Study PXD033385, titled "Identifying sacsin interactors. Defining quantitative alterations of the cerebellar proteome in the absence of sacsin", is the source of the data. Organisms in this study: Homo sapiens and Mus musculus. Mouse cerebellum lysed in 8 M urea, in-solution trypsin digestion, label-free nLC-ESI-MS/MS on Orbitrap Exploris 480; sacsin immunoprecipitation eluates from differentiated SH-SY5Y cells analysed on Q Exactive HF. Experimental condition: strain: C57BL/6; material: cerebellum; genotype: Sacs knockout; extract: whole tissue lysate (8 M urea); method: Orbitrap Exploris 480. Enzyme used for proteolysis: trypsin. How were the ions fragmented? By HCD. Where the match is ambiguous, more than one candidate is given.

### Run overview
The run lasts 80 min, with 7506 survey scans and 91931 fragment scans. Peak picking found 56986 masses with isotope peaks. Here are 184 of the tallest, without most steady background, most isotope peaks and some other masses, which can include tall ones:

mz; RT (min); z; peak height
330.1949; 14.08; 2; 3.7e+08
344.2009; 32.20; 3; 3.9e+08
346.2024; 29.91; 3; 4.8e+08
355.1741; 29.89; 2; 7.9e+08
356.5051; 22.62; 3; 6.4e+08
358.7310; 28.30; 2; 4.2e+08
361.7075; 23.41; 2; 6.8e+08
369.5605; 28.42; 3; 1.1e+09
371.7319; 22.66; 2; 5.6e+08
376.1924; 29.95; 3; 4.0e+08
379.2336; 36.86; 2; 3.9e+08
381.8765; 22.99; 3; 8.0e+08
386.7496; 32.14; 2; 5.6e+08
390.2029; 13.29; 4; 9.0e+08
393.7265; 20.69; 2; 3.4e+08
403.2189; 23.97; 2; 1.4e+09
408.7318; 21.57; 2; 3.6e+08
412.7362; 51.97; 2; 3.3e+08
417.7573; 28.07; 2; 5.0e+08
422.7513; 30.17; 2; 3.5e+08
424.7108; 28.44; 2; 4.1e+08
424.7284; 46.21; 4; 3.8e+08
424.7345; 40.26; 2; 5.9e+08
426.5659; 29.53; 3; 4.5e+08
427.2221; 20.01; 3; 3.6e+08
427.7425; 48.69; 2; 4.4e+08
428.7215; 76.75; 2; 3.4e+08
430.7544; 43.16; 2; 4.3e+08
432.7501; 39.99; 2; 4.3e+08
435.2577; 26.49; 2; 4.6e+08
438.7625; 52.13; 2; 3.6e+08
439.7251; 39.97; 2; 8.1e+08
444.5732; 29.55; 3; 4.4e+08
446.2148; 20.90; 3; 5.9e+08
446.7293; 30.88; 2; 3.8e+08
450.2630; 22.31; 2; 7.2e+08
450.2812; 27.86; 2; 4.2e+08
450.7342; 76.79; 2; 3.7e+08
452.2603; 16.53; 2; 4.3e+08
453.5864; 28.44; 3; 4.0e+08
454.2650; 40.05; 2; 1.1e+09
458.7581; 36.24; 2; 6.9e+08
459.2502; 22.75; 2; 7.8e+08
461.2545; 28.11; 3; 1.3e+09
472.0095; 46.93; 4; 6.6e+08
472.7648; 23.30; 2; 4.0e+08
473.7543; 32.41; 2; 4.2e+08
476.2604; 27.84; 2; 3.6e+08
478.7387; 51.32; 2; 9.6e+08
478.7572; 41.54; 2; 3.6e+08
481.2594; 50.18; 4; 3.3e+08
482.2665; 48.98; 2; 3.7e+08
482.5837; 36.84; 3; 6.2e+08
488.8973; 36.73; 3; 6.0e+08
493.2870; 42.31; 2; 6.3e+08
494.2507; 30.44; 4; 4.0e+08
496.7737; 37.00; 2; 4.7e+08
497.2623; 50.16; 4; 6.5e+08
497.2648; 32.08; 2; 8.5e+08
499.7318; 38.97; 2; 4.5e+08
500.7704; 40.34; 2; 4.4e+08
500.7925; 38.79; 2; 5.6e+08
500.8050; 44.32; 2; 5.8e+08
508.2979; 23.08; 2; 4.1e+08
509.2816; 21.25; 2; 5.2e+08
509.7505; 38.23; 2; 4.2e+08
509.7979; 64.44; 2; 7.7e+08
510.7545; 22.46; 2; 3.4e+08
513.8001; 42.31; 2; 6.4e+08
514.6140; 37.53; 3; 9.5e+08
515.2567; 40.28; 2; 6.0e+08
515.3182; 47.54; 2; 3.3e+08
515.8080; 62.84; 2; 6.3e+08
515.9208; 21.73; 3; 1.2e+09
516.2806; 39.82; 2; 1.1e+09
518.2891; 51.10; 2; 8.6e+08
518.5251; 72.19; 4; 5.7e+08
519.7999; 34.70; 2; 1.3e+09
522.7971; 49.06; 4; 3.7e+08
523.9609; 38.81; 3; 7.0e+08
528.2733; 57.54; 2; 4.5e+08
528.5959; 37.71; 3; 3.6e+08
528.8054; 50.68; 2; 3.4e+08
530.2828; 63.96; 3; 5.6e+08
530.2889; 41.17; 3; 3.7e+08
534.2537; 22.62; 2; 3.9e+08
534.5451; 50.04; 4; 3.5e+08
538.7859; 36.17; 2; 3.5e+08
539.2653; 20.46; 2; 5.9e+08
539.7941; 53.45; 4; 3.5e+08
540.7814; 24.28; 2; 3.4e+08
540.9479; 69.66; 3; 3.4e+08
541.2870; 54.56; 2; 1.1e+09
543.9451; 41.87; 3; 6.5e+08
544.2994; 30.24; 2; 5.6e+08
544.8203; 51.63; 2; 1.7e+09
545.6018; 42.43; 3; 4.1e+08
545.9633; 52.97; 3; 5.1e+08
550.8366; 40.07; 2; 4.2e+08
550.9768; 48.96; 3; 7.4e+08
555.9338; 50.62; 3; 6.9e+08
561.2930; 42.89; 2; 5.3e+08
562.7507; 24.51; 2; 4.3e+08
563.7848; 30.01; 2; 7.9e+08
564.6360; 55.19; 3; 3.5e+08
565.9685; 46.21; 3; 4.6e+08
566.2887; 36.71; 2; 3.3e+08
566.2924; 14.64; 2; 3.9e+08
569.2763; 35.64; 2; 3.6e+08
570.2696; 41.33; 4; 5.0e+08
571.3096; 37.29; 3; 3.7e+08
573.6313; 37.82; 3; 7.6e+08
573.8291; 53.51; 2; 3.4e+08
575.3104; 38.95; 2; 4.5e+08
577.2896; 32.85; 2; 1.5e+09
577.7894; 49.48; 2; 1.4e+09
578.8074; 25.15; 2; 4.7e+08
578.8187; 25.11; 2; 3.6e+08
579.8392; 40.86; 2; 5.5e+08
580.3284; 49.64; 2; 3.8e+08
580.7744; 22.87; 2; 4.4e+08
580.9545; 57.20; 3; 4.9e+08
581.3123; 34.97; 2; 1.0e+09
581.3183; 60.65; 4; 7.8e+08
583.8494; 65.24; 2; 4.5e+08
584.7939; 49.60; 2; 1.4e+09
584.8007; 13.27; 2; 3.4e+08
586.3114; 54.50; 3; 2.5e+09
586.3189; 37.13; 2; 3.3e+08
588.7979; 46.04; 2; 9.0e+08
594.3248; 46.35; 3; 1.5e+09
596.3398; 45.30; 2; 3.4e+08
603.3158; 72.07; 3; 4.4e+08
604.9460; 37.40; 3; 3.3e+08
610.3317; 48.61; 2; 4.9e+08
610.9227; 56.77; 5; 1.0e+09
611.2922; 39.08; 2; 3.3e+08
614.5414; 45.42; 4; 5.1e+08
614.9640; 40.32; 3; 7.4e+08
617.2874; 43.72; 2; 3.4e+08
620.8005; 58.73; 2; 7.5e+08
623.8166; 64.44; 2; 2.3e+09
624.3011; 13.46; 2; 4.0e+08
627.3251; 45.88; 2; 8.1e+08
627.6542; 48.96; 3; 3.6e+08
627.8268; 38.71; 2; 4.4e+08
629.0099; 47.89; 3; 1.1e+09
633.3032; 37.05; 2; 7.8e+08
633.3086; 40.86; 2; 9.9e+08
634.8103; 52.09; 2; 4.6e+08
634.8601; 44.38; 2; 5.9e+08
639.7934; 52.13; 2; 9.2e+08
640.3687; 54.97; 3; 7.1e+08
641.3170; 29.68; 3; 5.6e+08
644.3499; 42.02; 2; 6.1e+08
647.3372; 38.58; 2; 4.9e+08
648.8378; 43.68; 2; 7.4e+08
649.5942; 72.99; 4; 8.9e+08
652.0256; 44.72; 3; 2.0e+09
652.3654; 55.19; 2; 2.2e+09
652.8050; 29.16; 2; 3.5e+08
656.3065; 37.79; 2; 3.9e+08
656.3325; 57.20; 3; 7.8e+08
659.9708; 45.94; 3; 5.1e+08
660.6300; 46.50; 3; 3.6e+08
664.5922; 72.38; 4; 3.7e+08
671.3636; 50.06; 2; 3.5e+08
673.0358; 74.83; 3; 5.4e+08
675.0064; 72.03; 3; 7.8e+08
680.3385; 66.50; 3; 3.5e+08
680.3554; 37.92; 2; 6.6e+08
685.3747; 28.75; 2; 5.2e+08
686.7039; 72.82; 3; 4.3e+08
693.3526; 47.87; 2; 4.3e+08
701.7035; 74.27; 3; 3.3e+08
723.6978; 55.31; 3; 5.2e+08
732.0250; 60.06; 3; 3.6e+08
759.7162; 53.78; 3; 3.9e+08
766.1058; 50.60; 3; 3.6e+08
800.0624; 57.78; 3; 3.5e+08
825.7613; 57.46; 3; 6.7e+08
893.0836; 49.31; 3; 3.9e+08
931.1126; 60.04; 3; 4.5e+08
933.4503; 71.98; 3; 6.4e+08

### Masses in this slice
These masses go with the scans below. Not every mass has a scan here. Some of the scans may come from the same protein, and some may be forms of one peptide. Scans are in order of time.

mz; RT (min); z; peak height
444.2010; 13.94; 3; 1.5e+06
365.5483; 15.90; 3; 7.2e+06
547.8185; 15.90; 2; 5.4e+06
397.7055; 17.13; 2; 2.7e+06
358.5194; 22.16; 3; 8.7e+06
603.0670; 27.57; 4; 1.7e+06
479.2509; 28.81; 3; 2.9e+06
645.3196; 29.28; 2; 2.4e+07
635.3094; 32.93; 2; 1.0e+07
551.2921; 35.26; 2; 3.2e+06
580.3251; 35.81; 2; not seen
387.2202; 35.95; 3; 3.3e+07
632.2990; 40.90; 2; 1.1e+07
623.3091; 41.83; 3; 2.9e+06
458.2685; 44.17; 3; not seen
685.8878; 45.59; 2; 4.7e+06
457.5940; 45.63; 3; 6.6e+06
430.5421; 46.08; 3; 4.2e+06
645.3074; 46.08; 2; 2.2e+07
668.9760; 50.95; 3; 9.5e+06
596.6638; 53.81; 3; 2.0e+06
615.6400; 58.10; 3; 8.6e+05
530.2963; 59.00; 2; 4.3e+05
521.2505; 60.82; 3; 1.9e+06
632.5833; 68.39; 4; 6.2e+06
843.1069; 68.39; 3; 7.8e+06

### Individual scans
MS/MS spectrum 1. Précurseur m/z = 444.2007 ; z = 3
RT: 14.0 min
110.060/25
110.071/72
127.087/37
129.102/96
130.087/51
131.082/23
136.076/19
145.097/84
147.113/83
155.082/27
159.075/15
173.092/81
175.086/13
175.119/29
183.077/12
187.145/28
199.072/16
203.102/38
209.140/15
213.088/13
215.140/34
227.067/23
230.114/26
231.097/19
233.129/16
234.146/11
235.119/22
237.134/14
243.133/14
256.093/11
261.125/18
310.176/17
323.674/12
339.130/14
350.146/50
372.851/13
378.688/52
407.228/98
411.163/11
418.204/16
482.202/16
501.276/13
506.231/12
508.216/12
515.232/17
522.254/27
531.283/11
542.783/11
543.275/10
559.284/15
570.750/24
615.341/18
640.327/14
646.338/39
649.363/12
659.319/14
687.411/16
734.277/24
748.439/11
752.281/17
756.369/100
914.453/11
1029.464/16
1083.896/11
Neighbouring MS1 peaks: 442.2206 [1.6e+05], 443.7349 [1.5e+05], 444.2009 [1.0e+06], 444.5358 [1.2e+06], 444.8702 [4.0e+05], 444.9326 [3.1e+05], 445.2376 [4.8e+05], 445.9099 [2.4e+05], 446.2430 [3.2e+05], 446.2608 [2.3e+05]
Peak annotations: y1 = 147.113; y2 = 310.176; y3 = 407.228; y4 = 522.254; y5 = 659.319; y6 = 756.369; y6²⁺ = 378.688; y9 = 1029.464; y9²⁺ = 515.232; b2 = 173.092; y1-H2O = 129.102; y1-NH3 = 130.087; y9-H2O²⁺ = 506.231; y10-H2O²⁺ = 570.750; b2-H2O = 155.082; a2 = 145.097; GT-CO internal = 131.082; GT internal = 159.075; TE-CO internal = 203.102; DP internal = 213.088; TE internal = 231.097; PY-CO internal = 233.129; PH internal = 235.119; PY internal = 261.125; PHD internal = 350.146; immonium H = 110.071; immonium Y = 136.076
Proposed peptide: ATEDGTPHDPYK (confident, 99%)

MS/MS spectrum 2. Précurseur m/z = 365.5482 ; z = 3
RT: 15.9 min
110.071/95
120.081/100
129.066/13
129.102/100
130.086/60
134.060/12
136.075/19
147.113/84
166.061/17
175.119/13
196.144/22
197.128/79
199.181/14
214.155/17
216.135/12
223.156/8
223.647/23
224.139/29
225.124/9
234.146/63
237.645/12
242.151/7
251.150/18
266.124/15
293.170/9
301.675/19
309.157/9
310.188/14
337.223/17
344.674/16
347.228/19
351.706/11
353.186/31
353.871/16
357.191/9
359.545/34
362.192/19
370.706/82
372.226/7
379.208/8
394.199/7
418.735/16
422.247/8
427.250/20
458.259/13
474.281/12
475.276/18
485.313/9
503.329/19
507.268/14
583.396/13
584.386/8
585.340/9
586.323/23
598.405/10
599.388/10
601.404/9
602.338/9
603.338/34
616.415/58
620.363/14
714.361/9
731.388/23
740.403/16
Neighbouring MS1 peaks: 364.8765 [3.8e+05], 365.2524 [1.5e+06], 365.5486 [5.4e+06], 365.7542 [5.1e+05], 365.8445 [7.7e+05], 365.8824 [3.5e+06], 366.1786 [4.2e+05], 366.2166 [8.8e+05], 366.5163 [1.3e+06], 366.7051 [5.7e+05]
Peak annotations: y1 = 147.113; y2 = 234.146; y3 = 347.228; y5 = 603.338; y6 = 740.403; y6²⁺ = 370.706; y7²⁺ = 427.250; b2 = 242.151; b5 = 620.363; y1-H2O = 129.102; y1-NH3 = 130.086; y2-H2O = 216.135; y4-NH3 = 458.259; y5-H2O = 585.340; y5-NH3 = 586.323; y5-H2O²⁺ = 293.170; y6-NH3²⁺ = 362.192; y7-NH3²⁺ = 418.735; y8-NH3²⁺ = 475.276; b2-H2O = 224.139; b2-NH3 = 225.124; b3-H2O = 337.223; b4-H2O = 474.281; b4-H2O²⁺ = 237.645; b5-H2O = 602.338; b5-H2O²⁺ = 301.675; b6-NH3 = 731.388; b7-H2O²⁺ = 422.247; a2 = 214.155; prec-H2O³⁺ = 359.545; IH-CO internal = 223.156; IH internal = 251.150; HQ internal = 266.124; IHQ internal = 379.208; IHQQ internal = 507.268; immonium H = 110.071
Proposed peptide: QLIHQQLSK (confident, 99%)

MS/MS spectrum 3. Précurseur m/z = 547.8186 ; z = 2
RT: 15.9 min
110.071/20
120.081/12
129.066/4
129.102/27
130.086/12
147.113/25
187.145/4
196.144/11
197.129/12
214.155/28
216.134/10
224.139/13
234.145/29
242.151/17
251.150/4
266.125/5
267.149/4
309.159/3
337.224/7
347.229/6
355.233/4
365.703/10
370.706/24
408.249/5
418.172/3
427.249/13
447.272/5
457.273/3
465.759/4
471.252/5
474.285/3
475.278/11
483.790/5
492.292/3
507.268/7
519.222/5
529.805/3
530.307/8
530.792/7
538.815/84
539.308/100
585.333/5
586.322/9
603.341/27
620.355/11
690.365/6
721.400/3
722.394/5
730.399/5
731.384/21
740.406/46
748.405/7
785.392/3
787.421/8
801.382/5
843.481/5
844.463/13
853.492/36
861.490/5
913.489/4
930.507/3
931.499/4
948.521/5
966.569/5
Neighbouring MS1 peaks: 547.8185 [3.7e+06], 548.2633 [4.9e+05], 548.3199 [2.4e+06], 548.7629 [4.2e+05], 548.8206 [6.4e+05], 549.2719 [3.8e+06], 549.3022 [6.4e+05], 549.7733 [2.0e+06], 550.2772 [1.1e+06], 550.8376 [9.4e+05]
Same neutral mass as scan 2, in a different charge state and at about the same time. The peaks in common include scan 2's b5, y1, y2, y3, y5, y6, y6²⁺ and y7²⁺.
Peak annotations: y1 = 147.113; y2 = 234.145; y3 = 347.229; y4 = 475.278; y5 = 603.341; y6 = 740.406; y6²⁺ = 370.706; y7 = 853.492; y7²⁺ = 427.249; y8 = 966.569; y8²⁺ = 483.790; b2 = 242.151; b3 = 355.233; b4 = 492.292; b5 = 620.355; b6 = 748.405; b7 = 861.490; b8 = 948.521; y1-H2O = 129.102; y1-NH3 = 130.086; y2-H2O = 216.134; y4-H2O = 457.273; y5-H2O = 585.333; y5-NH3 = 586.322; y6-H2O = 722.394; b2-H2O = 224.139; b3-H2O = 337.224; b4-H2O = 474.285; b6-H2O = 730.399; b6-NH3 = 731.384; b6-H2O²⁺ = 365.703; b7-H2O = 843.481; b7-NH3 = 844.463; b8-H2O = 930.507; b8-NH3 = 931.499; b8-H2O²⁺ = 465.759; a2 = 214.155; prec-H2O²⁺ = 538.815; prec-NH3²⁺ = 539.308; IH internal = 251.150; HQ internal = 266.125; IHQQ internal = 507.268; immonium H = 110.071
Proposed peptide: QLIHQQLSK (confident, 99%)

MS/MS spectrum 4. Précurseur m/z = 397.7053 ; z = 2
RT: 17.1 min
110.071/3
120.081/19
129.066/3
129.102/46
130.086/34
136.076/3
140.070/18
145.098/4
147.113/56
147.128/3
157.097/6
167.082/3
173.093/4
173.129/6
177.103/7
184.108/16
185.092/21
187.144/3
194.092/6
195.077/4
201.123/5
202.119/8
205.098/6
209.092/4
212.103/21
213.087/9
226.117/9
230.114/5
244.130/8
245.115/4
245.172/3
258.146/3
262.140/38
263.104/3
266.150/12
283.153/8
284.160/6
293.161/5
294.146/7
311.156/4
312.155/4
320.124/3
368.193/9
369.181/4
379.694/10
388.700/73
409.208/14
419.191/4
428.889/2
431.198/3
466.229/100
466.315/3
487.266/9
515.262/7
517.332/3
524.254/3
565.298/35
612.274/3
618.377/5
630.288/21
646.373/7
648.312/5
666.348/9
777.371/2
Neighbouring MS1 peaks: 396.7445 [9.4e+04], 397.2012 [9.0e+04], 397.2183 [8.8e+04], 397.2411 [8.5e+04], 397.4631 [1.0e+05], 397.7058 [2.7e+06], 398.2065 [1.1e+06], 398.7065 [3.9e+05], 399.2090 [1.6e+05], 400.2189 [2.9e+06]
Peak annotations: y1 = 147.113; y2 = 262.140; y3 = 409.208; y4 = 466.229; y5 = 565.298; y5²⁺ = 283.153; y6 = 666.348; b2 = 230.114; y1-H2O = 129.102; y1-NH3 = 130.086; y2-H2O = 244.130; y2-NH3 = 245.115; b2-H2O = 212.103; b2-NH3 = 213.087; b3-NH3 = 312.155; b4-H2O = 368.193; b4-NH3 = 369.181; b5-H2O = 515.262; b6-H2O = 630.288; a2 = 202.119; prec-H2O²⁺ = 388.700; VG internal = 157.097; TV-CO internal = 173.129; GF-CO internal = 177.103; TV internal = 201.123; GF internal = 205.098; TVG internal = 258.146; FD internal = 263.104; GFD internal = 320.124; VGFD internal = 419.191; immonium F = 120.081
Proposed peptide: QTVGFDK (confident, 99%)

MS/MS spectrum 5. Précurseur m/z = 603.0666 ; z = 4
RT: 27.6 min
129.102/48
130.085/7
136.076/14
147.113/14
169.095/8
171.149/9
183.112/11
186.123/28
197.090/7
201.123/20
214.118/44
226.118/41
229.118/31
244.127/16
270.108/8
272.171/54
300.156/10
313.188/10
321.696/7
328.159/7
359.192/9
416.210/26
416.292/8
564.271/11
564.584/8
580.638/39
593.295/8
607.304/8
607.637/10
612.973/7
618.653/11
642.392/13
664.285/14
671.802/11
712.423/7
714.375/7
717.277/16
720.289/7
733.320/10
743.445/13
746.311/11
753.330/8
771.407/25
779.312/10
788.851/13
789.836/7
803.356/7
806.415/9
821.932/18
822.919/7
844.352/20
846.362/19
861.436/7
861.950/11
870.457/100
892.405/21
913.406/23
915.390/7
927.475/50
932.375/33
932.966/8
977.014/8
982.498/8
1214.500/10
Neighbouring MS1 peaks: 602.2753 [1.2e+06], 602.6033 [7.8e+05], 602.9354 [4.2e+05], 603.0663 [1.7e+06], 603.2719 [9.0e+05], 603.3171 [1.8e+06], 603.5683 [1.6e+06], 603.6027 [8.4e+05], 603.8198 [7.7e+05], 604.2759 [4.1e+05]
Peak annotations: y1 = 147.113; y3 = 416.292; y5 = 642.392; y5²⁺ = 321.696; y6 = 743.445; y12²⁺ = 714.375; y13²⁺ = 771.407; y14²⁺ = 821.932; y15²⁺ = 870.457; y15³⁺ = 580.638; y16²⁺ = 927.475; y16³⁺ = 618.653; y17²⁺ = 977.014; b3 = 244.127; b10 = 982.498; b18²⁺ = 932.966; y1-H2O = 129.102; y1-NH3 = 130.085; y5-NH3²⁺ = 313.188; y15-H2O²⁺ = 861.436; y15-NH3²⁺ = 861.950; b3-H2O = 226.118; NVN internal = 328.159
Proposed peptide: GSVVNVNPTNTRPQSDTPEIRK (confident, 99%)

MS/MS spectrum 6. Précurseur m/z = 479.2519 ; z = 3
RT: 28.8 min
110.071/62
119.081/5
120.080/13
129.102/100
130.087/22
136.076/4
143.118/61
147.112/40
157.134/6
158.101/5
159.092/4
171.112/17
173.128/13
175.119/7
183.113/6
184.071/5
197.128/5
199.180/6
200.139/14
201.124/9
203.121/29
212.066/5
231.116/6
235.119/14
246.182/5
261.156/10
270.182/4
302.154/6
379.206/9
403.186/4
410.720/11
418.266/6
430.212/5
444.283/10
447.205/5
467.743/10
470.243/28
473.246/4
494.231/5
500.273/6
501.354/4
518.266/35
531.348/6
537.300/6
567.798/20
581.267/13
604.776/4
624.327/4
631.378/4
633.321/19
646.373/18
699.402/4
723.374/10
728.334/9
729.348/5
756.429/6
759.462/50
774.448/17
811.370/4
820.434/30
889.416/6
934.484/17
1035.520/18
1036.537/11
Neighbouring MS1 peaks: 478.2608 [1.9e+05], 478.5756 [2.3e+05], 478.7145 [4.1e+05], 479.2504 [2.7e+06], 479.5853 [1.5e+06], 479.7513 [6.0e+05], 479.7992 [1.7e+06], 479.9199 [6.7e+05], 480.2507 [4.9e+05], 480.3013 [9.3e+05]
Peak annotations: y1 = 147.112; y2 = 246.182; y3²⁺ = 173.128; y4 = 501.354; y7 = 774.448; y8 = 934.484; y8²⁺ = 467.743; y9 = 1035.520; y9²⁺ = 518.266; y10²⁺ = 567.798; y11²⁺ = 633.321; b2 = 171.112; b3 = 302.154; y1-H2O = 129.102; y1-NH3 = 130.087; y6-H2O = 699.402; y7-H2O = 756.429; y11-H2O²⁺ = 624.327; a2 = 143.118; prec-H2O³⁺ = 473.246
Proposed peptide: GLMVTC[Carbamidomethyl]GTDRVVK (confident, 99%)

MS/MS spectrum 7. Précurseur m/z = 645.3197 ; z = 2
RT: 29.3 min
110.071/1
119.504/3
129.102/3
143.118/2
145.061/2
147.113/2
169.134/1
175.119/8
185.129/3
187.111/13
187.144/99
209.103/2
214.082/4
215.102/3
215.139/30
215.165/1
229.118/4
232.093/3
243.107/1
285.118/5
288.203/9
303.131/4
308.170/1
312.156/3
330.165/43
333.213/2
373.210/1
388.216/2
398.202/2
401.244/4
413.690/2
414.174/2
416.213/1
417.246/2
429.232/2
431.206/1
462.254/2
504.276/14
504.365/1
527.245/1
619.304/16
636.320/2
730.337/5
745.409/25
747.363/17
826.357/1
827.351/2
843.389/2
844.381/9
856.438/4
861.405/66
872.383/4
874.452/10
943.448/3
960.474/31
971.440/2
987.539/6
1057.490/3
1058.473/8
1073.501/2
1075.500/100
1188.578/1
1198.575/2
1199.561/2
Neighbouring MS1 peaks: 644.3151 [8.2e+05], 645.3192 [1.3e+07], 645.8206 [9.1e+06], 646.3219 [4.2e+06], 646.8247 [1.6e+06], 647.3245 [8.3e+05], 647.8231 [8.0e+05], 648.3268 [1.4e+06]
Peak annotations: y1 = 175.119; y2 = 288.203; y3 = 417.246; y4 = 504.276; y5 = 619.304; y6 = 747.363; y7 = 861.405; y7²⁺ = 431.206; y8 = 960.474; y9 = 1075.500; y10 = 1188.578; b2 = 215.139; b3 = 330.165; b4 = 429.232; y6-NH3 = 730.337; y7-H2O = 843.389; y7-NH3 = 844.381; y8-NH3 = 943.448; y9-H2O = 1057.490; y9-NH3 = 1058.473; b3-H2O = 312.156; a2 = 187.144; prec-H2O²⁺ = 636.320; DV internal = 215.102; LD internal = 229.118; NQ internal = 243.107
Proposed peptide: TLDVNQDSELR (confident, 99%)

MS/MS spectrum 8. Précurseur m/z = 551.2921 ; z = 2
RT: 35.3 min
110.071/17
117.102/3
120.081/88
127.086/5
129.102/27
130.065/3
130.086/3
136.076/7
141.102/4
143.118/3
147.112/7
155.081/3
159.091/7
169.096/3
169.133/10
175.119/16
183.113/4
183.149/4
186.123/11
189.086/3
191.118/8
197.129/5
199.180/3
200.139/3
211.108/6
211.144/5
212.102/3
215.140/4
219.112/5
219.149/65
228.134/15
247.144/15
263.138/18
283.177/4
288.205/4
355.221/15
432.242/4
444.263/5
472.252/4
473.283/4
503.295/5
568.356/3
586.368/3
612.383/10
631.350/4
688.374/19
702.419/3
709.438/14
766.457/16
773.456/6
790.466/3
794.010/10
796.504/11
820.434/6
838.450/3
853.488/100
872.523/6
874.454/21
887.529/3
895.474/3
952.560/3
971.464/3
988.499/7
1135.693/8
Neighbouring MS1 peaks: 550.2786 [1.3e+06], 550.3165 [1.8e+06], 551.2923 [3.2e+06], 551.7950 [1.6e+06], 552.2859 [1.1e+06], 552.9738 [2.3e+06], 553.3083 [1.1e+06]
Peak annotations: y1 = 175.119; y2 = 288.205; y4 = 503.295; y5 = 631.350; y6 = 688.374; y7 = 874.454; y8 = 988.499; b2 = 228.134; y8-NH3 = 971.464; b2-NH3 = 211.108; a2 = 200.139; immonium W = 159.091
Proposed peptide: INWGQSQLR (confident, 99%)
Probable second peptide in the scan: FVSGPPQVIR (2+, m/z 550.31): b2 = 247.144; y5 = 612.383; y6 = 709.438; y7 = 766.457; y8 = 853.488; y9 = 952.560

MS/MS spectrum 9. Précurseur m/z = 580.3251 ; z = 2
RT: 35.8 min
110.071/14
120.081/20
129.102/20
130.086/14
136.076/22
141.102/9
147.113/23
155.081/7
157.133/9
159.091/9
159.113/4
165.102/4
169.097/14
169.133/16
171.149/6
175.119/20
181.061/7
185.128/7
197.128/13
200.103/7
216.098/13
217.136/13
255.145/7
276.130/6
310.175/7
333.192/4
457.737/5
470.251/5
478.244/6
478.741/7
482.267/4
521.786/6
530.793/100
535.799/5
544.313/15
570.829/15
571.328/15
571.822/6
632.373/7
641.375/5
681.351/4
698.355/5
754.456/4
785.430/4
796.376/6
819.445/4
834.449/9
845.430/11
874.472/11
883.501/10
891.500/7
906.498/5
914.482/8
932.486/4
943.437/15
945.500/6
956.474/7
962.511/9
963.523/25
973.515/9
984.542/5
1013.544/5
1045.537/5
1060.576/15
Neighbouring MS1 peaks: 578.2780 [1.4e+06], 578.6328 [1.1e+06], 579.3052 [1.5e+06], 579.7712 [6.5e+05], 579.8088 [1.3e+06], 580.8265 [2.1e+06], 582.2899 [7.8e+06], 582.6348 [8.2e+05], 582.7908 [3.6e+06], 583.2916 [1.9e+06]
Peak annotations: y1 = 147.113; y7 = 906.498; y8 = 963.523; y8²⁺ = 482.267; y9 = 1060.576; y9²⁺ = 530.793; b2 = 197.128; b9 = 1013.544; y1-H2O = 129.102; y1-NH3 = 130.086; y9-H2O²⁺ = 521.786; a2 = 169.133; prec-H2O²⁺ = 571.328; immonium F = 120.081
Proposed peptide: VPGFDRVLEK (fairly confident, 90%)

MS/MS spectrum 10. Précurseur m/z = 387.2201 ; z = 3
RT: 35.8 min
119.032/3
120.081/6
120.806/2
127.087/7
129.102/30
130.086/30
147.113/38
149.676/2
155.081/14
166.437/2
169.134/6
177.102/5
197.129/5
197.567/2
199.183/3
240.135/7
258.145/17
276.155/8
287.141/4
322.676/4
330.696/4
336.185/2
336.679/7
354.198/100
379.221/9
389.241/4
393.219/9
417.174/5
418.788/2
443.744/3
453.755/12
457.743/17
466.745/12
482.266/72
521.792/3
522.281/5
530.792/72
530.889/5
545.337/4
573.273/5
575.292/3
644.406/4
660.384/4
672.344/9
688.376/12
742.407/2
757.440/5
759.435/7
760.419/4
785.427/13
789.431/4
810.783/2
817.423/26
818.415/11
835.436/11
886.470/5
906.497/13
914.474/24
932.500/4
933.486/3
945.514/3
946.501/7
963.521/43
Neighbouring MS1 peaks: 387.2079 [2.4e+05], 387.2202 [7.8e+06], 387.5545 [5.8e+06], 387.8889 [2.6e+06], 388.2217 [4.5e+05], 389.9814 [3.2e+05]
The same neutral mass as scan 9, in a different charge state and at about the same time. The peaks in common include that scan's b2, y1, y7, y8, y8²⁺ and y9²⁺.
Peak annotations: y1 = 147.113; y2 = 276.155; y3 = 389.241; y5 = 644.406; y6 = 759.435; y7 = 906.497; y7²⁺ = 453.755; y8 = 963.521; y8²⁺ = 482.266; y9²⁺ = 530.792; y9³⁺ = 354.198; b2 = 197.129; b6 = 672.344; b6²⁺ = 336.679; y1-H2O = 129.102; y1-NH3 = 130.086; y2-H2O = 258.145; y6-NH3 = 742.407; y8-H2O = 945.514; y8-NH3 = 946.501; y9-H2O²⁺ = 521.792; y9-NH3²⁺ = 522.281; a2 = 169.134; PG-CO internal = 127.087; PG internal = 155.081; PGFD internal = 417.174; PGFDR internal = 573.273; immonium F = 120.081
Proposed peptide: VPGFDRVLEK (confident, 99%)

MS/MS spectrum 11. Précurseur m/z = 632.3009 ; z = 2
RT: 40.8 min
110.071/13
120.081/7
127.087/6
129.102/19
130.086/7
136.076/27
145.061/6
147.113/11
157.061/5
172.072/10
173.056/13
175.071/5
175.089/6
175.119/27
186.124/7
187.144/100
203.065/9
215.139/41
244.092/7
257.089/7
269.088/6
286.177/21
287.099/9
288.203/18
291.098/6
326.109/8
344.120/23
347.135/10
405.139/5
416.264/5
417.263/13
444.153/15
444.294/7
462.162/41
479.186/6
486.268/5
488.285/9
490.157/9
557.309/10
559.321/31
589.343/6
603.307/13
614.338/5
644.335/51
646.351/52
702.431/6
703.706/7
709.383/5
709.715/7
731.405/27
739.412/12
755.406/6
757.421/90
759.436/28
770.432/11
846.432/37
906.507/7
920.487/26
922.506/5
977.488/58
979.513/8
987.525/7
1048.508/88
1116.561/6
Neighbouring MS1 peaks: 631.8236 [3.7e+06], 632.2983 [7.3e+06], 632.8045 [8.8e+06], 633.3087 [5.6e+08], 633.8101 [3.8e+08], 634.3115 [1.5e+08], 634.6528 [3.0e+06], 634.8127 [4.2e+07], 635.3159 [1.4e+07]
Peak annotations: none
Proposed peptide: none found

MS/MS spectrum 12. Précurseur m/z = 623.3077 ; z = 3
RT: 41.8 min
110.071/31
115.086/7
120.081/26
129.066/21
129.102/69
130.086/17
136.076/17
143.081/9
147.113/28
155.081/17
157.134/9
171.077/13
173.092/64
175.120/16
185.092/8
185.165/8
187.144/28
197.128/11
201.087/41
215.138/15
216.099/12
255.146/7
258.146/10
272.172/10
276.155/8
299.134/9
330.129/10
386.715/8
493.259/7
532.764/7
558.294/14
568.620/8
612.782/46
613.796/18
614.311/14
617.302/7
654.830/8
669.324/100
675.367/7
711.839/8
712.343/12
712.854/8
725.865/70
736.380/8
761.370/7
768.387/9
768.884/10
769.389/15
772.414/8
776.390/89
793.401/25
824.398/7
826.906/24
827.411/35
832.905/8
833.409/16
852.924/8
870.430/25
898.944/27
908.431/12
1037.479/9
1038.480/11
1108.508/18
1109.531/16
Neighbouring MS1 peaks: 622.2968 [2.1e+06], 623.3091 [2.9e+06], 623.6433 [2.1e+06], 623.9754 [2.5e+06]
Peak annotations: y1 = 175.120; y2 = 272.172; y6 = 736.380; y7 = 793.401; y8 = 908.431; y9²⁺ = 532.764; y10²⁺ = 612.782; y11²⁺ = 669.324; y12²⁺ = 725.865; y13²⁺ = 776.390; y14²⁺ = 826.906; y15²⁺ = 870.430; y16²⁺ = 898.944; b2 = 129.066; b3 = 216.099; y2-NH3 = 255.146; b4-H2O = 299.134; prec-H2O³⁺ = 617.302; GP internal = 155.081; TL-CO internal = 187.144; TL-H2O internal = 197.128; TL internal = 215.138; immonium F = 120.081; immonium Y = 136.076; y14²⁺ isotope = 827.411
Proposed peptide: AGSTTLLC[Carbamidomethyl]RDGPGFYPR (confident, 99%)

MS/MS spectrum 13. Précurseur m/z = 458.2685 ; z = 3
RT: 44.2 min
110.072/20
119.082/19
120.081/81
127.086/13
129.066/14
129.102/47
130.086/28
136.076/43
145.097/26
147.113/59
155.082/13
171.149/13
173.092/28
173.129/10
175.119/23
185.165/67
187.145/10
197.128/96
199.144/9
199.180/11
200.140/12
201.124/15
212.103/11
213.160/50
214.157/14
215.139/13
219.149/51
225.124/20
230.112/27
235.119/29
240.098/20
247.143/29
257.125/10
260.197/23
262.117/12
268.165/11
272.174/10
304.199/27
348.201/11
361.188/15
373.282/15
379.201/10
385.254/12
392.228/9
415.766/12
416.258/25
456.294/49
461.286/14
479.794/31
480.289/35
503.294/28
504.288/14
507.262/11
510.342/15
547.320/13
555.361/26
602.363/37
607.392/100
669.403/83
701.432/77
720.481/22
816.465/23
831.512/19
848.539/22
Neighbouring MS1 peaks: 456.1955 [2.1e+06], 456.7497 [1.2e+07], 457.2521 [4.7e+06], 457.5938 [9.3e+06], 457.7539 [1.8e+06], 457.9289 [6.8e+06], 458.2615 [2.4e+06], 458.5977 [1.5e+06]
Peak annotations: y1 = 147.113; y2 = 260.197; y3 = 373.282; y3²⁺ = 187.145; y4 = 510.342; y5 = 607.392; y5²⁺ = 304.199; y6 = 720.481; y7 = 848.539; b2 = 225.124; y1-H2O = 129.102; y1-NH3 = 130.086; y7-NH3 = 831.512; y7-NH3²⁺ = 416.258; y8-NH3²⁺ = 480.289; b4-H2O = 379.201; b5-H2O = 507.262; a2 = 197.128; a3 = 268.165; LPH internal = 348.201; LPHL internal = 461.286; immonium H = 110.072
Proposed peptide: [Glu->pyro-Glu]-ELATQQLPHLLK (leaning, 70%)

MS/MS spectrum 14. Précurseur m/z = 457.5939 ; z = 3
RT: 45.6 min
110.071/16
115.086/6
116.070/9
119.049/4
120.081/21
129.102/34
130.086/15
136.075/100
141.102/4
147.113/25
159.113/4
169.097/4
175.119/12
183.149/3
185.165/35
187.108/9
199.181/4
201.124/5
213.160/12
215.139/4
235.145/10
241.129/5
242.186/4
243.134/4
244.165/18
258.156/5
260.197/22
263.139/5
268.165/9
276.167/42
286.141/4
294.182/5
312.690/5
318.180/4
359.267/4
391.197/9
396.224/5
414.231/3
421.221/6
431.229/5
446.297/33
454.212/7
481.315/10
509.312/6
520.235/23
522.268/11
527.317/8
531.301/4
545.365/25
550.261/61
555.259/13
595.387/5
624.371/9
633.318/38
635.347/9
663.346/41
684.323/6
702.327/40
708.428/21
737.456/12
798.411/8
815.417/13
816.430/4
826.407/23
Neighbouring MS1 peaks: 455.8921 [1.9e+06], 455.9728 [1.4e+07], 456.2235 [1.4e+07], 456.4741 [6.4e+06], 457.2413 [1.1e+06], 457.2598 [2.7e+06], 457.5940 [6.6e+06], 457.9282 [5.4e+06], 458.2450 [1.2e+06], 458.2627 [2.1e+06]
Peak annotations: y1 = 147.113; y2 = 260.197; y3 = 359.267; y4 = 446.297; y5 = 545.365; y6 = 708.428; b2 = 258.156; b3 = 421.221; b4 = 550.261; b5 = 663.346; b6 = 826.407; y1-H2O = 129.102; y1-NH3 = 130.086; y2-H2O = 242.186; y4-NH3²⁺ = 215.139; b2-NH3 = 241.129; a4 = 522.268; a5 = 635.347; a6 = 798.411; VS-CO internal = 159.113; VS-H2O internal = 169.097; VL-CO internal = 185.165; VS internal = 187.108; VL internal = 213.160; YV-CO internal = 235.145; EI internal = 243.134; YV internal = 263.139; immonium Y = 136.075
Proposed peptide: TRYEIYVSVLK (confident, 99%)

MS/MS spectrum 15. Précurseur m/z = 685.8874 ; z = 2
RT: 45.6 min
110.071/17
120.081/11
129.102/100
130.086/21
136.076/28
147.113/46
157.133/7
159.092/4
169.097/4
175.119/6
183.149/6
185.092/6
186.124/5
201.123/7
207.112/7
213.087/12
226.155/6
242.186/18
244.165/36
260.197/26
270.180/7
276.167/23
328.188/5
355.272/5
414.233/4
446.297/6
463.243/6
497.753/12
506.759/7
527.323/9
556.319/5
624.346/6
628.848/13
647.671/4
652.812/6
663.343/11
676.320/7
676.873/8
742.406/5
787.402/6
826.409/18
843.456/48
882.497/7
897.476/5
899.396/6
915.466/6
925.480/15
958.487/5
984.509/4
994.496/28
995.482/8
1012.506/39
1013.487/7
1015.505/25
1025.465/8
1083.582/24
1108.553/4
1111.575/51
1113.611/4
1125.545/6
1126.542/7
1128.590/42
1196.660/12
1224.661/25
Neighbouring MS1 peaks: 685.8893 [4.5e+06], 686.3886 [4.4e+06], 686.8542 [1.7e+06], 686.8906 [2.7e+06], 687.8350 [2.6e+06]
Same neutral mass as scan 14, in a different charge state and at about the same time. Shared peaks include scan 14's b5, b6, y1, y2 and y4.
Peak annotations: y1 = 147.113; y2 = 260.197; y4 = 446.297; y9 = 1113.611; b5 = 663.343; b6 = 826.409; b7 = 925.480; b7²⁺ = 463.243; b8 = 1012.506; b8²⁺ = 506.759; b9 = 1111.575; b10 = 1224.661; y1-H2O = 129.102; y1-NH3 = 130.086; y2-H2O = 242.186; b8-H2O = 994.496; b8-NH3 = 995.482; b8-H2O²⁺ = 497.753; a7 = 897.476; a8 = 984.509; a9 = 1083.582; a10 = 1196.660; prec-H2O²⁺ = 676.873; immonium Y = 136.076
Proposed peptide: TRYEIYVSVLK (confident, 99%)

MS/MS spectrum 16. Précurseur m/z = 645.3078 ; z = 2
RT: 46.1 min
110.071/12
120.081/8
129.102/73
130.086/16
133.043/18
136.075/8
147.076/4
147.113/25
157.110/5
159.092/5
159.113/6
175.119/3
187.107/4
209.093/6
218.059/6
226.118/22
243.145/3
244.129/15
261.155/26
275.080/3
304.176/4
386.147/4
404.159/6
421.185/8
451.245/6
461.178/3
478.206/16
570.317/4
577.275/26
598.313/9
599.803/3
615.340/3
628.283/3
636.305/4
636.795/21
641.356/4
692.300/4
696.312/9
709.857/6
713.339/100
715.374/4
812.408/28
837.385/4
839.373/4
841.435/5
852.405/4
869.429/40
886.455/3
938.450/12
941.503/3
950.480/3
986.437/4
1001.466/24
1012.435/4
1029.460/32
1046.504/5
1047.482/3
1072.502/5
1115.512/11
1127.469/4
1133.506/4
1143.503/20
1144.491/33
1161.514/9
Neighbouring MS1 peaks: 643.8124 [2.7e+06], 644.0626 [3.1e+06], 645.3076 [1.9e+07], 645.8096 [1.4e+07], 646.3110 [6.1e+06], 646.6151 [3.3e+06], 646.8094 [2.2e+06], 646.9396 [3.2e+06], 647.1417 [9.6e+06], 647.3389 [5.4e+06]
Peak annotations: y1 = 147.113; y2 = 261.155; y3 = 421.185; y4 = 478.206; y5 = 577.275; y6 = 692.300; y7 = 839.373; y8 = 986.437; y9 = 1133.506; b2 = 304.176; b3 = 451.245; b4 = 598.313; b5 = 713.339; b6 = 812.408; b7 = 869.429; b8 = 1029.460; b9 = 1143.503; y1-H2O = 129.102; y1-NH3 = 130.086; y2-H2O = 243.145; y2-NH3 = 244.129; y3-NH3 = 404.159; y4-NH3 = 461.178; b5-NH3 = 696.312; b7-NH3 = 852.405; b8-NH3 = 1012.435; a4 = 570.317; a7 = 841.435; a8 = 1001.466; a9 = 1115.512; prec-H2O²⁺ = 636.305; prec-NH3²⁺ = 636.795; GC[Carbamidomethyl] internal = 218.059; C[Carbamidomethyl]N internal = 275.080; immonium F = 120.081; immonium C(cam) = 133.043
Proposed peptide: RFFFDVGC[Carbamidomethyl]NK (confident, 99%)

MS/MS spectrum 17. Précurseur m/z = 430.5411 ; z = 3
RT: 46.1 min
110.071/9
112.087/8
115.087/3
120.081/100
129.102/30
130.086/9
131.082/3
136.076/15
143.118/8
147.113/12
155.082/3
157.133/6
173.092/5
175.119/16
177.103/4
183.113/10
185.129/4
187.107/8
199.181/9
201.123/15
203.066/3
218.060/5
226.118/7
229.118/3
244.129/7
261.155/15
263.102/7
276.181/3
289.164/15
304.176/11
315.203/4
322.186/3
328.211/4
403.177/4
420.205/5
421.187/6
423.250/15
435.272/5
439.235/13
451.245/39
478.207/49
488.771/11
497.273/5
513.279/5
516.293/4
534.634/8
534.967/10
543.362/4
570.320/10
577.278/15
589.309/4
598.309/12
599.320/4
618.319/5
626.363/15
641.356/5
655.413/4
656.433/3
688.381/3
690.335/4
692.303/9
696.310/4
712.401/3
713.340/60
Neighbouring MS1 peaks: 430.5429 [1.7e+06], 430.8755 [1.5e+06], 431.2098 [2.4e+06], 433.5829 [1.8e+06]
Same neutral mass as scan 16, at another charge and at about the same time. Recurring here: that scan's b4, b5, y1, y2, y3, y4, y5 and y6.
Peak annotations: y1 = 147.113; y2 = 261.155; y2²⁺ = 131.082; y3 = 421.187; y4 = 478.207; y5 = 577.278; y6 = 692.303; b2 = 304.176; b3 = 451.245; b4 = 598.309; b5 = 713.340; y1-H2O = 129.102; y1-NH3 = 130.086; y2-NH3 = 244.129; y3-H2O = 403.177; b5-NH3 = 696.310; a2 = 276.181; a3 = 423.250; a4 = 570.320; GC[Carbamidomethyl] internal = 218.060; FD internal = 263.102; immonium R-NH3 = 112.087; immonium F = 120.081
Proposed peptide: RFFFDVGC[Carbamidomethyl]NK (confident, 99%)

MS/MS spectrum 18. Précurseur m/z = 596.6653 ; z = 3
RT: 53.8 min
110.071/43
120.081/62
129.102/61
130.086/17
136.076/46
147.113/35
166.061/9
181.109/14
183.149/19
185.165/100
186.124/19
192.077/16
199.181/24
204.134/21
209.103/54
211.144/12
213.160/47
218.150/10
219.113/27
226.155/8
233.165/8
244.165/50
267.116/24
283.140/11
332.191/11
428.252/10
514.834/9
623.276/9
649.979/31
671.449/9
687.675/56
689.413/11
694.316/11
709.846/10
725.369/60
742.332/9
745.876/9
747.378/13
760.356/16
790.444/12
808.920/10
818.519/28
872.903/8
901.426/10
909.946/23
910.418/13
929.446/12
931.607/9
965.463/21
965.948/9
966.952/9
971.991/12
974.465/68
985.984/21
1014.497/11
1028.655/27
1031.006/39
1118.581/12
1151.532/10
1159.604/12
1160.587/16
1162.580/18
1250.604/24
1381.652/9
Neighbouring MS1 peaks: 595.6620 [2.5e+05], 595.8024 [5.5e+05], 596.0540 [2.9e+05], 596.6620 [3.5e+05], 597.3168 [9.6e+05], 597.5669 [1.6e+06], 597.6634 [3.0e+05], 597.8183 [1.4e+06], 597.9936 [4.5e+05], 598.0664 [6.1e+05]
Peak annotations: y1 = 147.113; y2 = 218.150; y3 = 332.191; y6 = 671.449; y7 = 818.519; y8 = 931.607; y9 = 1028.655; y9²⁺ = 514.834; y14²⁺ = 790.444; b2 = 209.103; b6 = 623.276; y1-H2O = 129.102; y1-NH3 = 130.086; y4-NH3 = 428.252; b7-H2O = 742.332; a2 = 181.109; immonium H = 110.071; immonium F = 120.081
Proposed peptide: AHTTPDHPLFLLLNAK (confident, 99%)

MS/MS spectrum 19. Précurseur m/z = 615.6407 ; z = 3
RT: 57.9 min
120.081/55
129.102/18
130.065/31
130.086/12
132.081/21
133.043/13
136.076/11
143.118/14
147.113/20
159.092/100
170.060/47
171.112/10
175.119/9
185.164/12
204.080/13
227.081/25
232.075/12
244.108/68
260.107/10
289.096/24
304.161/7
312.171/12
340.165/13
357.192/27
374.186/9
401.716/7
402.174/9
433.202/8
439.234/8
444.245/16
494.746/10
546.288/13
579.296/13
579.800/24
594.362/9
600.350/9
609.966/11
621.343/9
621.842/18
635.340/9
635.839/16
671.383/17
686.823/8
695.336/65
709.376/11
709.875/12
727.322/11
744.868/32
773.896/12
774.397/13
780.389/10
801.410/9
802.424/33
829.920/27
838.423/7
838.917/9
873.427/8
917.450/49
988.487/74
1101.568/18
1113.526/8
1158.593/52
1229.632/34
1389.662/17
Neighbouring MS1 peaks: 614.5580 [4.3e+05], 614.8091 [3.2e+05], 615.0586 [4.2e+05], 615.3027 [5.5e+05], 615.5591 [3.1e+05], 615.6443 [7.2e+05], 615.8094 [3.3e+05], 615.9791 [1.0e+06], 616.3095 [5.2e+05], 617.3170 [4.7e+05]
Peak annotations: y1 = 147.113; y4 = 444.245; y5 = 600.350; y6 = 671.383; y7 = 802.424; y7²⁺ = 401.716; y8 = 917.450; y9 = 988.487; y9²⁺ = 494.746; y10 = 1101.568; y11 = 1158.593; y11²⁺ = 579.800; y12 = 1229.632; y13 = 1389.662; y13²⁺ = 695.336; y14²⁺ = 744.868; y15²⁺ = 801.410; y16²⁺ = 829.920; b2 = 244.108; b3 = 357.192; y1-H2O = 129.102; y1-NH3 = 130.086; y13-NH3²⁺ = 686.823; prec-NH3³⁺ = 609.966; GL-CO internal = 143.118; GL internal = 171.112; C[Carbamidomethyl]A-CO internal = 204.080; C[Carbamidomethyl]A internal = 232.075; VC[Carbamidomethyl] internal = 260.107; C[Carbamidomethyl]AG internal = 289.096; immonium C(cam) = 133.043; immonium W = 159.092
Proposed peptide: WGLVC[Carbamidomethyl]AGLADMARPAEK (confident, 99%)

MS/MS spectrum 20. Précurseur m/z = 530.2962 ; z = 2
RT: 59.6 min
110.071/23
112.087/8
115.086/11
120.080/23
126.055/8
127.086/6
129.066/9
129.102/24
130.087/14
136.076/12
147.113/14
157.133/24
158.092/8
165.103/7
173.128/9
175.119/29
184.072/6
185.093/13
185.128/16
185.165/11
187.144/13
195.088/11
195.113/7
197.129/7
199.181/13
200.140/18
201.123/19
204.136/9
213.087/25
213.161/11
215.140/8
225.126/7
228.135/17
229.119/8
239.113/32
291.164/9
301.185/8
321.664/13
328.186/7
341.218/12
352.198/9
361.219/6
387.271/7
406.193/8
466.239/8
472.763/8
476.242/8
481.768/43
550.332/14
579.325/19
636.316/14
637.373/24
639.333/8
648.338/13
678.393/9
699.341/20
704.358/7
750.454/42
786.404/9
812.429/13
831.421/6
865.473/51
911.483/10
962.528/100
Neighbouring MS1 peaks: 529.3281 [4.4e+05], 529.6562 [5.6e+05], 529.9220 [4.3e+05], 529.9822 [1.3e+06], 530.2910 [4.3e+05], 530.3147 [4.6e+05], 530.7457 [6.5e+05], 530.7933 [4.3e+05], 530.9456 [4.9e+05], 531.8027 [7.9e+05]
Peak annotations: y1 = 175.119; y3 = 387.271; y4 = 550.332; y5 = 637.373; y6 = 750.454; y7 = 865.473; y8 = 962.528; y8²⁺ = 481.768; b2 = 195.113; b7 = 786.404; y1-NH3 = 158.092; y8-H2O²⁺ = 472.763; immonium R-NH3 = 112.087; immonium Y = 136.076
Proposed peptide: PPDLSYIVR (confident, 99%)

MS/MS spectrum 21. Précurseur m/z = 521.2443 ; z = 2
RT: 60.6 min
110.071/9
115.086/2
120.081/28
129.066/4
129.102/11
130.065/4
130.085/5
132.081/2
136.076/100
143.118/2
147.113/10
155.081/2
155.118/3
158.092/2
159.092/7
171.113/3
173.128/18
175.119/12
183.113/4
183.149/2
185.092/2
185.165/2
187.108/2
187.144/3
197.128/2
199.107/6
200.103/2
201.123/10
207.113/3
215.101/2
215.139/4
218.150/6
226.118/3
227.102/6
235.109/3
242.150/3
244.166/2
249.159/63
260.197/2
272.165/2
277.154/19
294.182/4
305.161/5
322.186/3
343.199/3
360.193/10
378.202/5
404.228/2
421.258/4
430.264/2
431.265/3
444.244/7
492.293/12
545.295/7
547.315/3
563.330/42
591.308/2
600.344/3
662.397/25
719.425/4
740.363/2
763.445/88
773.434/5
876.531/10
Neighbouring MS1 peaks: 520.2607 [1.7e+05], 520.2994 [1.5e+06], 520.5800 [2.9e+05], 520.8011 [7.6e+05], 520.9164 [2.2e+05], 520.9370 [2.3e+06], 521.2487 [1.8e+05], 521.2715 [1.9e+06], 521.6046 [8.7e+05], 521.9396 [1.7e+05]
Peak annotations: none
Proposed peptide: not identified
Part of the spectrum fits: YLTVAAVFR (2+, m/z 520.30): y1 = 175.119; b2 = 277.154; y2 = 322.186; b3 = 378.202; y3 = 421.258; y4 = 492.293; y5 = 563.330; y6 = 662.397; y7 = 763.445; y8 = 876.531

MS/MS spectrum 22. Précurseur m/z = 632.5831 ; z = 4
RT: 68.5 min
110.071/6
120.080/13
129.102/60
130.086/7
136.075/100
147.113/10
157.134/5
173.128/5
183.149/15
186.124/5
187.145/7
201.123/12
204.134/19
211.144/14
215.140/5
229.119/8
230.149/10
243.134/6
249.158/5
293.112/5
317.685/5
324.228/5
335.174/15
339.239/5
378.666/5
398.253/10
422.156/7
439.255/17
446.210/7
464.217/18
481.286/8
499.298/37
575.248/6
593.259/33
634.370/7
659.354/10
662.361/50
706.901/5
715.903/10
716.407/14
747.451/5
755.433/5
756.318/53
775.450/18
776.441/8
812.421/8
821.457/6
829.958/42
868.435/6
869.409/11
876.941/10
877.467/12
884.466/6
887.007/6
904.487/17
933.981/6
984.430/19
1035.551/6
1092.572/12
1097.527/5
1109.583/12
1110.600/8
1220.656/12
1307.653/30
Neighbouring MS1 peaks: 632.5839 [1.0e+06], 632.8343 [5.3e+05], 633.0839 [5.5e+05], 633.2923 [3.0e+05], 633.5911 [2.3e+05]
Peak annotations: y1 = 147.113; y2 = 204.134; y3 = 335.174; y4 = 464.217; y5 = 593.259; y6 = 756.318; y6²⁺ = 378.666; y7 = 869.409; y8 = 984.430; y9 = 1097.527; y11 = 1307.653; y14²⁺ = 812.421; y15²⁺ = 876.941; b3 = 398.253; b4 = 499.298; b5 = 662.361; b6 = 775.450; b7 = 904.487; b9 = 1092.572; b10 = 1220.656; b11²⁺ = 659.354; b12²⁺ = 715.903; b14²⁺ = 829.958; y1-H2O = 129.102; y1-NH3 = 130.086; y2-H2O = 186.124; y4-H2O = 446.210; y5-H2O = 575.248; y15-NH3²⁺ = 868.435; b4-H2O = 481.286; b12-H2O²⁺ = 706.901; b14-NH3²⁺ = 821.457; a5 = 634.370; a6 = 747.451; PI-CO internal = 183.149; ID-CO internal = 201.123; PI internal = 211.144; LE-CO internal = 215.140; ID internal = 229.119; TK internal = 230.149; LE internal = 243.134; YE internal = 293.112; PII internal = 324.228; KPI internal = 339.239; YEE internal = 422.156; PIID internal = 439.255; immonium Y = 136.075; b12²⁺ isotope = 716.407
Proposed peptide: RIQTYLESTKPIIDLYEEMGK (confident, 99%)

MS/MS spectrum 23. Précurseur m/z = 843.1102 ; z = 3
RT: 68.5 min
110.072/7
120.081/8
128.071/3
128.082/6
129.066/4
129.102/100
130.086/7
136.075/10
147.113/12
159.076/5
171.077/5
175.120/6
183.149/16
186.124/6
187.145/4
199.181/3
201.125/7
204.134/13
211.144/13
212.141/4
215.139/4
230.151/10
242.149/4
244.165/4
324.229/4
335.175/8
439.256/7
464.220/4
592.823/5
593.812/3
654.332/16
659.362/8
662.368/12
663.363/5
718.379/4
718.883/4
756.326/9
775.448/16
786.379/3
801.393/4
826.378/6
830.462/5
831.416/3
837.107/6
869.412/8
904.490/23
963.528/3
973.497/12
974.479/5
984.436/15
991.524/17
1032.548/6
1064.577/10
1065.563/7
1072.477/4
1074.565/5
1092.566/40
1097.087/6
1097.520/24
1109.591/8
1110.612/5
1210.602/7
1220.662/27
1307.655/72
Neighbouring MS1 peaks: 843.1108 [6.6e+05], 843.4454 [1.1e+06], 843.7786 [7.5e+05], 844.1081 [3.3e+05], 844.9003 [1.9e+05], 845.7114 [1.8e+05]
Same neutral mass as scan 22, at another charge and at about the same time. The peaks in common include that scan's y2, y3, y4, y6, y7, y8, y9 and y11.
Peak annotations: y1 = 147.113; y2 = 204.134; y3 = 335.175; y4 = 464.220; y6 = 756.326; y7 = 869.412; y8 = 984.436; y9 = 1097.520; y10 = 1210.602; y11 = 1307.655; y11²⁺ = 654.332; y12²⁺ = 718.379; b5 = 662.368; b6 = 775.448; b7 = 904.490; b8 = 991.524; b9 = 1092.566; b10 = 1220.662; b11²⁺ = 659.362; b17²⁺ = 1032.548; b18²⁺ = 1097.087; y1-H2O = 129.102; y1-NH3 = 130.086; y2-H2O = 186.124; b9-H2O = 1074.565; a8 = 963.528; a9 = 1064.577; prec-H2O³⁺ = 837.107; PI-CO internal = 183.149; PI internal = 211.144; TK-H2O internal = 212.141; TK internal = 230.151; IQ internal = 242.149; PII internal = 324.229; PIID internal = 439.256; immonium Y = 136.075; y12²⁺ isotope = 718.883
Proposed peptide: RIQTYLESTKPIIDLYEEMGK (confident, 99%)

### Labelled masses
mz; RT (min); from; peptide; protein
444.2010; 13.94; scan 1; ATEDGTPHDPYK; Osbp
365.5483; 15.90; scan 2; QLIHQQLSK; Cep76
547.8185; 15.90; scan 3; QLIHQQLSK; Cep76
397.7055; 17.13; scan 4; QTVGFDK; Cep76
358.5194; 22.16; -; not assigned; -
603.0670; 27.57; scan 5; GSVVNVNPTNTRPQSDTPEIRK; Map4k4
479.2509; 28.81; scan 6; GLMVTC[Carbamidomethyl]GTDRVVK; Wdfy1
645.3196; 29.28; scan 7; TLDVNQDSELR; S100a13
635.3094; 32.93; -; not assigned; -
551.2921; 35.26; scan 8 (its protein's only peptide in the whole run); INWGQSQLR; Vma22 (rests on one peptide)
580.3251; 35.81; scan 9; VPGFDRVLEK; Acot13
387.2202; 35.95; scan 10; VPGFDRVLEK; Acot13
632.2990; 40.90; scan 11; not assigned; -
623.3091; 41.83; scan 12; AGSTTLLC[Carbamidomethyl]RDGPGFYPR; Lgi4
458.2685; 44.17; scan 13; [Glu->pyro-Glu]-ELATQQLPHLLK (uncertain); S100a13, if the peptide is right
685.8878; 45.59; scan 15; TRYEIYVSVLK; Psd3
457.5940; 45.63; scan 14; TRYEIYVSVLK; Psd3
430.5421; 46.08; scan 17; RFFFDVGC[Carbamidomethyl]NK; Purb
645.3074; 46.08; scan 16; RFFFDVGC[Carbamidomethyl]NK; Purb
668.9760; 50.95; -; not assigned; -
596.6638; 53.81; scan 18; AHTTPDHPLFLLLNAK; Dip2a
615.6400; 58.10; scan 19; WGLVC[Carbamidomethyl]AGLADMARPAEK; Mpc2
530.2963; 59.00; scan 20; PPDLSYIVR; Cyc1
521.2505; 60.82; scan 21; not assigned; -
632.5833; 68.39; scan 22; RIQTYLESTKPIIDLYEEMGK; Cmpk1
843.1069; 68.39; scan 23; RIQTYLESTKPIIDLYEEMGK; Cmpk1

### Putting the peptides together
- Scans 2, 3 and 4: 2 peptides of Centrosomal protein of 76 kDa (Cep76, Q0VEJ0). These scans cover residues 13-21 and 86-92 of its 659 residues.